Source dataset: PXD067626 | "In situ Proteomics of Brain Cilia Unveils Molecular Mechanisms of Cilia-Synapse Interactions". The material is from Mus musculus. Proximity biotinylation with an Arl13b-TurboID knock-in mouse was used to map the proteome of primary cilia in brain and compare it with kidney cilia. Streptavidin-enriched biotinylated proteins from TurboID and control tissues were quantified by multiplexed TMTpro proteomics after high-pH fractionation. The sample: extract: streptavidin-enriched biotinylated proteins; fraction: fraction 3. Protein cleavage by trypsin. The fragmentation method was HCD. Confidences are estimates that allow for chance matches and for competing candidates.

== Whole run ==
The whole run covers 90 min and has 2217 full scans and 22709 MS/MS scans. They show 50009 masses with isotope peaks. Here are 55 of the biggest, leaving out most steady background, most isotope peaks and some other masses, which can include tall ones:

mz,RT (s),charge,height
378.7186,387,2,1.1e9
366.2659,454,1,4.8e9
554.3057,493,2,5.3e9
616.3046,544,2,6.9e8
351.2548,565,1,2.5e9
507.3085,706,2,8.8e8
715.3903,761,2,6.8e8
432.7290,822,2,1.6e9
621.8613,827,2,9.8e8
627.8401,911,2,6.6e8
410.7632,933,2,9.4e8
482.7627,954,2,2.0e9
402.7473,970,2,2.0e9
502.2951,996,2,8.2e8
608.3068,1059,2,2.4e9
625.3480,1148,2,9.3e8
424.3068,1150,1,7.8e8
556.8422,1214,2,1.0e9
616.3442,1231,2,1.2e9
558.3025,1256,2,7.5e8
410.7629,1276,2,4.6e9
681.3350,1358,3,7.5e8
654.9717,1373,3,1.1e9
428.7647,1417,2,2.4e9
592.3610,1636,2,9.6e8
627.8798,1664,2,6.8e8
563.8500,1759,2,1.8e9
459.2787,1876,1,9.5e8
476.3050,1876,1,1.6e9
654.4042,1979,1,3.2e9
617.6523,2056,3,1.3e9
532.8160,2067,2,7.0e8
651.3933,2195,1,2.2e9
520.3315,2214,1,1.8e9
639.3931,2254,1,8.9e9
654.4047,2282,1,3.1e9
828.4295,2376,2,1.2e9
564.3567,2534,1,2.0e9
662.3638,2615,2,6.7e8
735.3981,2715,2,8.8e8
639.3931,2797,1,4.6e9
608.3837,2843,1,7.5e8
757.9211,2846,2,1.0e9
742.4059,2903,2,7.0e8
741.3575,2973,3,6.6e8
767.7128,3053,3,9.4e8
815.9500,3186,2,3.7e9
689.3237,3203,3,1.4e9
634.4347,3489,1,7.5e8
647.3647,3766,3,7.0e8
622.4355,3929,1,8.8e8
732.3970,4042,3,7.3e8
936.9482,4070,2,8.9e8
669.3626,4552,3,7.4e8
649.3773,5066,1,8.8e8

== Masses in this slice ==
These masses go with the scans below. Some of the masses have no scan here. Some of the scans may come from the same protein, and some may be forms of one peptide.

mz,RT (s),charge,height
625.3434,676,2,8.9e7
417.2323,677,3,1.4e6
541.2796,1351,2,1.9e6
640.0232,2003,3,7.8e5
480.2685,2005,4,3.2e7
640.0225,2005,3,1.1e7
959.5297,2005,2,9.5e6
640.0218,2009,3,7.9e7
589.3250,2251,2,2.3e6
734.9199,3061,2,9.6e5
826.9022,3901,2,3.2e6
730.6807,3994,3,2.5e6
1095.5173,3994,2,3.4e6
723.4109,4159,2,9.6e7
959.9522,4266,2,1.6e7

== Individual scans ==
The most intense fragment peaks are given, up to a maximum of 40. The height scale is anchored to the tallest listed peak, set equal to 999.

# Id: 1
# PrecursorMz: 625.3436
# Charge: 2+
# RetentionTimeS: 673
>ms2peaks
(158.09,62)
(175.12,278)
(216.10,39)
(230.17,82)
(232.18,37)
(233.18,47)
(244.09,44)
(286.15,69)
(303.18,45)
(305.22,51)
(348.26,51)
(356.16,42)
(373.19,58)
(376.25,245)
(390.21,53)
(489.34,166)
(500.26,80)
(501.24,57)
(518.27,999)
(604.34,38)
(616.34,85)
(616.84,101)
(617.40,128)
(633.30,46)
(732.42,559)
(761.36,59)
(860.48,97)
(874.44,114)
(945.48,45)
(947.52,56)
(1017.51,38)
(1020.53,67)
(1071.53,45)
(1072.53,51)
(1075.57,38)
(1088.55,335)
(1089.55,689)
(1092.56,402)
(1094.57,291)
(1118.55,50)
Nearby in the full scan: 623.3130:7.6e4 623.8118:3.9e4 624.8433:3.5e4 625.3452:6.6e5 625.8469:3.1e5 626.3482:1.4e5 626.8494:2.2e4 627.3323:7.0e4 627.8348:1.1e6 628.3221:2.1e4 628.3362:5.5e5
Matched peaks:
y1 175.12
y2 303.18
y3 390.21
y4 518.27
y5 633.30
y6 761.36
y7 874.44
b1 376.25
b2 489.34
b3 617.40
b4 732.42
b5 860.48
b6 947.52
b7 1075.57
y1-NH3 158.09
y2-NH3 286.15
y3-NH3 373.19
y4-H2O 500.26
y4-NH3 501.24
a1 348.26
prec-H2O²⁺ 616.34
prec-NH3²⁺ 616.84
internal QS 216.10
internal QD 244.09
intact tag 305.22
Best candidate: [TMTpro]-ALQDQSQR
Estimated probability: 0.99
Source protein: Protein SCAI (Scai, Q8C8N2)

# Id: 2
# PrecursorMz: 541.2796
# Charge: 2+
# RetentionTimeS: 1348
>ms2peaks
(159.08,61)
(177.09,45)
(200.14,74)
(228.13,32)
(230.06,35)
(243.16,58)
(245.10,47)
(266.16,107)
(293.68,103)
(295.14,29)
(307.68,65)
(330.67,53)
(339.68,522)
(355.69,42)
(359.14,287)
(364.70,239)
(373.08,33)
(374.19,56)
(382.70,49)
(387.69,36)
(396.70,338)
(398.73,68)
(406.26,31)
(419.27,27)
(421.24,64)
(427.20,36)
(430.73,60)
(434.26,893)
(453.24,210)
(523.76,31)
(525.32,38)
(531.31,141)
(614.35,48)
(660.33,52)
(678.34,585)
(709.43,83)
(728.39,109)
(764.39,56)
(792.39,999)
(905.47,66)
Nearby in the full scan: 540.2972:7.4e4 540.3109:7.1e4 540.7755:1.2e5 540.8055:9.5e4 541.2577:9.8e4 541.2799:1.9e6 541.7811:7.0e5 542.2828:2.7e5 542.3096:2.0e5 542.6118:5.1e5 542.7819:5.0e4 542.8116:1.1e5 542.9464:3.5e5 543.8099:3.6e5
Matched peaks:
y2 177.09
b1 434.26
b2 531.31
b3 678.34
b4 792.39
b5 905.47
y2-H2O 159.08
b3-CH4SO 614.35
b3-H2O 660.33
b4-CH4SO 728.39
a1 406.26
a4 764.39
internal NL-CO 200.14
internal NL 228.13
internal PM[Oxidation] 245.10
internal PM[Oxidation]N 359.14
Best candidate: [TMTpro]-EPM[Oxidation]NLAS
Estimated probability: 0.98
Source protein: Protein SCAI (Scai, Q8C8N2)

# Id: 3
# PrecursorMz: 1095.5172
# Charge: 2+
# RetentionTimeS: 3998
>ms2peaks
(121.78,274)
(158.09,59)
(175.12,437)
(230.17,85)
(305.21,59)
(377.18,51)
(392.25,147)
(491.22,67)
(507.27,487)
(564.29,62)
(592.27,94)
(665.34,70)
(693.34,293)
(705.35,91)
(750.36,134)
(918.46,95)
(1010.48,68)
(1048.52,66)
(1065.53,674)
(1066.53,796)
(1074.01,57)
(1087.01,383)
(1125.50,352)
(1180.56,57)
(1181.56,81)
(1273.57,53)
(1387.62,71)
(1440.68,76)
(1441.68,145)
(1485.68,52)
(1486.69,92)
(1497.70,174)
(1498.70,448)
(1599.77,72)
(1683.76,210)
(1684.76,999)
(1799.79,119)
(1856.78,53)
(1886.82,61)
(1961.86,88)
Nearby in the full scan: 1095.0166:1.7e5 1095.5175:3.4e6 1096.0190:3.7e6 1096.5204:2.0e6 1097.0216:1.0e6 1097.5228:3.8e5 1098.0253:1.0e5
Matched peaks:
y1 175.12
y3 377.18
y4 491.22
y5 592.27
y6 705.35
y9 918.46
y10 1065.53
y11 1180.56
y13 1440.68
y14 1497.70
y16 1683.76
b1 392.25
b2 507.27
b3 564.29
b4 693.34
b5 750.36
b7 1010.48
b8 1125.50
b12 1485.68
y1-NH3 158.09
y10-NH3 1048.52
a4 665.34
prec-NH3²⁺ 1087.01
intact tag 305.21
y10 iso1 1066.53
y11 iso1 1181.56
b12 iso1 1486.69
Best candidate: [TMTpro]-SDGEGPYDFGGVLTNSN[Deamidated]R
Estimated probability: 0.98
Source protein: Protein SCAI (Scai, Q8C8N2)

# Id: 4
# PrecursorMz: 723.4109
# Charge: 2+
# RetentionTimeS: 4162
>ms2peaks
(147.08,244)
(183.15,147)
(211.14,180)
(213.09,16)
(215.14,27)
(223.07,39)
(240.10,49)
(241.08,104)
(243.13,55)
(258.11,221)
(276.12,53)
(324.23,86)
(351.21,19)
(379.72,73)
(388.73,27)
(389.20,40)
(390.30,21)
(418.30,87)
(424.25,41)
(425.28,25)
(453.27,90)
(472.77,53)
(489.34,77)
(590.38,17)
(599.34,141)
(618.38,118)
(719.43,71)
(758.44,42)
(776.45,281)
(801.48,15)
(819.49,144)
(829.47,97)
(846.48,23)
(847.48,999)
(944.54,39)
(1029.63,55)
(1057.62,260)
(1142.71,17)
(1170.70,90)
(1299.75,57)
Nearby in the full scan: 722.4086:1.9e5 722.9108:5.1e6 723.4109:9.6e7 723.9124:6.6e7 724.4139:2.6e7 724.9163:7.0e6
Matched peaks:
y1 147.08
y2 276.12
y3 389.20
y5 599.34
b1 418.30
b2 489.34
b3 618.38
b4 719.43
b5 776.45
b6 847.48
b7 944.54
b8 1057.62
b9 1170.70
b10 1299.75
y2-H2O 258.11
b5-H2O 758.44
b6-H2O 829.47
a1 390.30
a3 590.38
a6 819.49
a8 1029.63
a9 1142.71
internal PL-CO 183.15
internal PL 211.14
internal LE-CO 215.14
internal LE 243.13
internal PLL 324.23
internal PLLE 453.27
Best candidate: [TMTpro]-LAETGAPLLEQ
Estimated probability: 0.99
Source protein: Protein SCAI (Scai, Q8C8N2)

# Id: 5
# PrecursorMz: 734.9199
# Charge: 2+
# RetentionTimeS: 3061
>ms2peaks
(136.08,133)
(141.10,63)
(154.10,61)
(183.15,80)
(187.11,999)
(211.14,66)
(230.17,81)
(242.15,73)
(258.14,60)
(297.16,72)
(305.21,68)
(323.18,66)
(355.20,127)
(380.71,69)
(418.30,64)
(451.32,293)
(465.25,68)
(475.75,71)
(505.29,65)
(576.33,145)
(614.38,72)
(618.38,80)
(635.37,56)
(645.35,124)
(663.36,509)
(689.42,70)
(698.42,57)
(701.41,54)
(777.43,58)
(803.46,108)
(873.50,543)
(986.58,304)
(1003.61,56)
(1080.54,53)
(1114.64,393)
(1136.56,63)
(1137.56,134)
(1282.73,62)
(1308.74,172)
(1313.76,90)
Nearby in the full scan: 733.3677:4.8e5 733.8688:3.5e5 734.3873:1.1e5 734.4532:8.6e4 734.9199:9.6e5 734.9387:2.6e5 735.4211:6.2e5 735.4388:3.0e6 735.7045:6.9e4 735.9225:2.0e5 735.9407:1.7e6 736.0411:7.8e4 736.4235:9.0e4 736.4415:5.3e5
Matched peaks:
y2 187.11
y3 258.14
y4 355.20
b2 505.29
b3 576.33
b4 663.36
b6 873.50
b7 986.58
b8 1114.64
b10 1282.73
b4-H2O 645.35
a4 635.37
internal PI-CO 183.15
internal PI 211.14
internal IQ 242.15
internal QPA 297.16
intact tag 305.21
Best candidate: [TMTpro]-AEASPIIQPAPA
Estimated probability: 0.99
Source protein: Ubiquitin carboxyl-terminal hydrolase 8 (Usp8, Q80U87)

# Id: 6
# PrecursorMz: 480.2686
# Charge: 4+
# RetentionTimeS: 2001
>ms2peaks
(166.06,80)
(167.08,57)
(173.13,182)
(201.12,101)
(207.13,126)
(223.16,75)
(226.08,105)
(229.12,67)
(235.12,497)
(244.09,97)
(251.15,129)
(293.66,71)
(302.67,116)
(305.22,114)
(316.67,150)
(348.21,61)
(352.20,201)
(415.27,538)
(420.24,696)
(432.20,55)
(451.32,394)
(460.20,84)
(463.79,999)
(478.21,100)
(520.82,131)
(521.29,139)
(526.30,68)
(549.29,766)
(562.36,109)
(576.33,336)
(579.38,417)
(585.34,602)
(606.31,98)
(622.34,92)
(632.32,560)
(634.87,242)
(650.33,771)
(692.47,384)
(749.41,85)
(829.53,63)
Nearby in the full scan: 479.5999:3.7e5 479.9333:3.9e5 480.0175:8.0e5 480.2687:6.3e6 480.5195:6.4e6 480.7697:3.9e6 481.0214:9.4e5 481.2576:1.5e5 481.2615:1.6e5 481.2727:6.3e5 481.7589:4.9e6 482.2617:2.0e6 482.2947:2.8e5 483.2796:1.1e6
Matched peaks:
y1 451.32
y2 579.38
y3 692.47
y4 829.53
y4²⁺ 415.27
y5²⁺ 463.79
y6²⁺ 520.82
y7²⁺ 585.34
y8²⁺ 634.87
b1 420.24
b2 549.29
b3 650.33
b4 749.41
y2-NH3 562.36
y7-H2O²⁺ 576.33
b3-H2O 632.32
a2 521.29
a3 622.34
internal TV-CO 173.13
internal TV 201.12
internal PH-CO 207.13
internal HL-CO 223.16
internal EN-H2O 226.08
internal VE 229.12
internal PH 235.12
internal EN 244.09
internal HL 251.15
internal PHL 348.21
internal ENPH 478.21
intact tag 305.22
Best candidate: [TMTpro]-DETVENPHLQK[TMTpro]
Estimated probability: 0.99
Source protein: Protein SCAI (Scai, Q8C8N2)

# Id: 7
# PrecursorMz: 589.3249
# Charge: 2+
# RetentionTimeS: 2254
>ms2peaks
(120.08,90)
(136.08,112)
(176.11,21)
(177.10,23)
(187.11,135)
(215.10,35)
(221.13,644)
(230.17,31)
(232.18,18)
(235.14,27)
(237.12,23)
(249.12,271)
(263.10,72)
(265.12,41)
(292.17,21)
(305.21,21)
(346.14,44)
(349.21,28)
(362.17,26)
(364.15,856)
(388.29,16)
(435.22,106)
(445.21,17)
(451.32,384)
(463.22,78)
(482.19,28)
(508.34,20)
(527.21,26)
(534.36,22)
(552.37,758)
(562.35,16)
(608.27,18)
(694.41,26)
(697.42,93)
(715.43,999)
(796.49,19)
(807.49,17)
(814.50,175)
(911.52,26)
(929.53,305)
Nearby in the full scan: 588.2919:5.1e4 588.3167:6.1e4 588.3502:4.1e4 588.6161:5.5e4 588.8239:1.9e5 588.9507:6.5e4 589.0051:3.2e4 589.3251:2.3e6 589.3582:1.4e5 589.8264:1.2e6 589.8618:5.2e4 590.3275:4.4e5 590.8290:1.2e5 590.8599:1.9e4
Matched peaks:
y1 451.32
y2 552.37
y3 715.43
y4 814.50
y5 929.53
b2 249.12
b3 364.15
b4 463.22
y2-H2O 534.36
y3-H2O 697.42
y4-H2O 796.49
y5-H2O 911.52
b3-H2O 346.14
b4-H2O 445.21
b5-H2O 608.27
a2 221.13
a4 435.22
internal DV-CO 187.11
internal DV 215.10
internal YT-CO 237.12
internal FD 263.10
internal YT 265.12
internal FDV 362.17
imm(F) 120.08
imm(Y) 136.08
intact tag 305.21
Best candidate: TFDVYTK[TMTpro]
Estimated probability: 0.99
Source protein: Protein SCAI (Scai, Q8C8N2)

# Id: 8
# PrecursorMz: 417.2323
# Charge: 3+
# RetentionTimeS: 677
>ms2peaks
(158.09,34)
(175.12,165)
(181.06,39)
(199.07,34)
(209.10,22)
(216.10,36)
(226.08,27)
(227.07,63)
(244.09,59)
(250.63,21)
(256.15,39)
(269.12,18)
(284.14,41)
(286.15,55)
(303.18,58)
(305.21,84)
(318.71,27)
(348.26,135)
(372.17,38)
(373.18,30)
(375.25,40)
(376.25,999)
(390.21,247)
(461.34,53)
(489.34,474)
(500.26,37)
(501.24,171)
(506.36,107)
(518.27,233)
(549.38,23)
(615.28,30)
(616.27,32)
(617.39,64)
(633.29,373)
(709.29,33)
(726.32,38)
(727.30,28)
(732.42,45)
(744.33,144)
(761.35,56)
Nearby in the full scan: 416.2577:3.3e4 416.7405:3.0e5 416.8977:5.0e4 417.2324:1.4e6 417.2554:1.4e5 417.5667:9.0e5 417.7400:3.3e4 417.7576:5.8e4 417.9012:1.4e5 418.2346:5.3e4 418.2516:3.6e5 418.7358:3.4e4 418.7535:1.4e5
Same neutral mass as scan 1, in a different charge state and at about the same time. Shared peaks include that scan's b3, b4, y1, y2, y3, y4, y5 and y6.
Matched peaks:
y1 175.12
y2 303.18
y3 390.21
y4 518.27
y5 633.29
y6 761.35
b1 376.25
b2 489.34
b3 617.39
b4 732.42
y1-NH3 158.09
y2-NH3 286.15
y3-NH3 373.18
y4-H2O 500.26
y4-NH3 501.24
y4-H2O²⁺ 250.63
y5-H2O 615.28
y5-NH3 616.27
y6-NH3 744.33
y6-H2O²⁺ 372.17
a1 348.26
a2 461.34
internal QS 216.10
internal QD 244.09
intact tag 305.21
Best candidate: [TMTpro]-ALQDQSQR
Estimated probability: 0.99
Source protein: Protein SCAI (Scai, Q8C8N2)

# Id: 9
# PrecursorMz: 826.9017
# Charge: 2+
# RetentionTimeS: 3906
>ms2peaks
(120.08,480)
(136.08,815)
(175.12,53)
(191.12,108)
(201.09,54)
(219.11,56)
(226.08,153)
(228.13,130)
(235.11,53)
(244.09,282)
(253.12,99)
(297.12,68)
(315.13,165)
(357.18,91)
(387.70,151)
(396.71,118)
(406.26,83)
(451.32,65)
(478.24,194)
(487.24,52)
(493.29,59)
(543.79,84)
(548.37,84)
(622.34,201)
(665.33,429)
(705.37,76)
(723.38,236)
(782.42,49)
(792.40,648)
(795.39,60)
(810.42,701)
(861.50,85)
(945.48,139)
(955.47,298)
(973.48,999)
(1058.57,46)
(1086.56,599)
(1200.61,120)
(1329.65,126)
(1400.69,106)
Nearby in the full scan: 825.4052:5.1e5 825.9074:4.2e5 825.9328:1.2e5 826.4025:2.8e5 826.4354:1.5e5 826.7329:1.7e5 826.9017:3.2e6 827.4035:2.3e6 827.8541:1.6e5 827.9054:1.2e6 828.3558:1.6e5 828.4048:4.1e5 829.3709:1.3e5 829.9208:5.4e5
Matched peaks:
y2 253.12
b1 406.26
b2 493.29
b3 622.34
b4 723.38
b5 810.42
b6 973.48
b7 1086.56
b8 1200.61
b9 1329.65
b10 1400.69
y2-H2O 235.11
b4-H2O 705.37
b5-H2O 792.40
b6-H2O 955.47
a5 782.42
a6 945.48
a7 1058.57
internal AF-CO 191.12
internal EA 201.09
internal AF 219.11
internal NE-H2O 226.08
internal LN 228.13
internal NE 244.09
internal NEA-H2O 297.12
internal NEA 315.13
internal LNE 357.18
imm(F) 120.08
imm(Y) 136.08
Best candidate: [TMTpro]-TSETSYLNEAFS
Estimated probability: 0.99
Source protein: Protein SCAI (Scai, Q8C8N2)

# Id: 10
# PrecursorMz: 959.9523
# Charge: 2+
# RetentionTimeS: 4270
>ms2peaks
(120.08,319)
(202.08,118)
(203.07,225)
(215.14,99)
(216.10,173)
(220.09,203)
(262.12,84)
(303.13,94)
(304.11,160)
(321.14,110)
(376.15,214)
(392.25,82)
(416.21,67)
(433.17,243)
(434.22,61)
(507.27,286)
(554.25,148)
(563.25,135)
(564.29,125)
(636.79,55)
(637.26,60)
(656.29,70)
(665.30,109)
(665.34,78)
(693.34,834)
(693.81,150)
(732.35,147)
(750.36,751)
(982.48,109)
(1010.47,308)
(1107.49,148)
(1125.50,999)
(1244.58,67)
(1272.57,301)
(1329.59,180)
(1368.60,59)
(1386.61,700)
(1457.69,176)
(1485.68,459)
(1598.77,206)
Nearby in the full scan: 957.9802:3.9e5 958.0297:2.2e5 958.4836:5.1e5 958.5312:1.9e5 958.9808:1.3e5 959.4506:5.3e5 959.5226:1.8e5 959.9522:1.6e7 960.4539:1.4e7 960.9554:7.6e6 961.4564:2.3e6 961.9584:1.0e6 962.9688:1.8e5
Against scan 3, the neutral mass is about 271.13 Da lighter. Shared peaks include scan 3's b1, b2, b3, b4, b5, b7, b8 and b12. Shifted by that mass: that scan's y4 to 220.09 (y2 here), y5 to 321.14 (y3 here), y6 to 434.22 (y4 here).
Matched peaks:
y2 220.09
y3 321.14
y4 434.22
b1 392.25
b2 507.27
b3 564.29
b4 693.34
b5 750.36
b7 1010.47
b8 1125.50
b9 1272.57
b10 1329.59
b11 1386.61
b12 1485.68
b13 1598.77
y2-H2O 202.08
y2-NH3 203.07
y3-H2O 303.13
y3-NH3 304.11
y4-H2O 416.21
b5-H2O 732.35
b8-H2O 1107.49
b11-H2O 1368.60
a4 665.34
a7 982.48
a9 1244.58
a12 1457.69
internal LT 215.14
internal TN 216.10
internal FGG 262.12
internal PYD 376.15
internal GPYD 433.17
internal PYDFGG 637.26
imm(F) 120.08
Best candidate: [TMTpro]-SDGEGPYDFGGVLTNS
Estimated probability: 0.99
Source protein: Protein SCAI (Scai, Q8C8N2)

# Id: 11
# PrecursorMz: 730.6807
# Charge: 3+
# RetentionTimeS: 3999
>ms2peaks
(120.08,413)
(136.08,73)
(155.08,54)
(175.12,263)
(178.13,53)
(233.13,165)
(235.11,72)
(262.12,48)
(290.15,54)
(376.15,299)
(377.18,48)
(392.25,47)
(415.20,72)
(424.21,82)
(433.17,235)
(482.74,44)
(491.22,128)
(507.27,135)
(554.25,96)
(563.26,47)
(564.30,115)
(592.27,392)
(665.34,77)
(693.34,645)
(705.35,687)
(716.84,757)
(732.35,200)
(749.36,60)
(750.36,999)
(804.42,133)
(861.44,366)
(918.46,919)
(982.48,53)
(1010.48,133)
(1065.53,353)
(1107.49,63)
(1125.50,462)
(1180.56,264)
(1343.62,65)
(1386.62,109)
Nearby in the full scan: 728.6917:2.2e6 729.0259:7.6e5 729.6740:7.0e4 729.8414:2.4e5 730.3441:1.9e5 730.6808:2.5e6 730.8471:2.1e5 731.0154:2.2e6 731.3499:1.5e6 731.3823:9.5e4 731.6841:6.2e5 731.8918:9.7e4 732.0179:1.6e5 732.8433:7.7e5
The same neutral mass as scan 3, in a different charge state and at about the same time. The peaks in common include that scan's y1, y3, y4, y5, y6, y9, y10 and y11.
Matched peaks:
y1 175.12
y2 290.15
y3 377.18
y4 491.22
y5 592.27
y6 705.35
y7 804.42
y8 861.44
y9 918.46
y10 1065.53
y11 1180.56
y12 1343.62
y14²⁺ 749.36
b1 392.25
b2 507.27
b3 564.30
b4 693.34
b5 750.36
b7 1010.48
b8 1125.50
b11 1386.62
b5-H2O 732.35
b8-H2O 1107.49
a4 665.34
a7 982.48
internal GP 155.08
internal FGG 262.12
internal PYD 376.15
internal GPYD 433.17
imm(F) 120.08
imm(Y) 136.08
Best candidate: [TMTpro]-SDGEGPYDFGGVLTNSN[Deamidated]R
Estimated probability: 0.95
Source protein: Protein SCAI (Scai, Q8C8N2)

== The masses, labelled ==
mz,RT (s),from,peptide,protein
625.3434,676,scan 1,[TMTpro]-ALQDQSQR,Scai
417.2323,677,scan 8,[TMTpro]-ALQDQSQR,Scai
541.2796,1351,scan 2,[TMTpro]-EPM[Oxidation]NLAS,Scai
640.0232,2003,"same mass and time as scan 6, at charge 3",[TMTpro]-DETVENPHLQK[TMTpro],Scai
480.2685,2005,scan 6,[TMTpro]-DETVENPHLQK[TMTpro],Scai
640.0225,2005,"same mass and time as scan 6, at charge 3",[TMTpro]-DETVENPHLQK[TMTpro],Scai
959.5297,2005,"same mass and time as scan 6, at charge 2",[TMTpro]-DETVENPHLQK[TMTpro],Scai
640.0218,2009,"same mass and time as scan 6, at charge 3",[TMTpro]-DETVENPHLQK[TMTpro],Scai
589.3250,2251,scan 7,TFDVYTK[TMTpro],Scai
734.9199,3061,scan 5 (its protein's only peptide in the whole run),[TMTpro]-AEASPIIQPAPA,Usp8 (rests on one peptide)
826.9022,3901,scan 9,[TMTpro]-TSETSYLNEAFS,Scai
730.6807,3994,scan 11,[TMTpro]-SDGEGPYDFGGVLTNSN[Deamidated]R,Scai
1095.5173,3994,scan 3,[TMTpro]-SDGEGPYDFGGVLTNSN[Deamidated]R,Scai
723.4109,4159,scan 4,[TMTpro]-LAETGAPLLEQ,Scai
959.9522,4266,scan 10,[TMTpro]-SDGEGPYDFGGVLTNS,Scai

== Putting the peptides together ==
- Scans 1, 2, 3, 4, 6, 7, 8, 9, 10 and 11: 8 peptides of Protein SCAI (Scai, Q8C8N2). These scans cover residues 94-100, 141-152, 256-266, 307-313, 378-395, 464-471 and 573-583 of its 606 residues.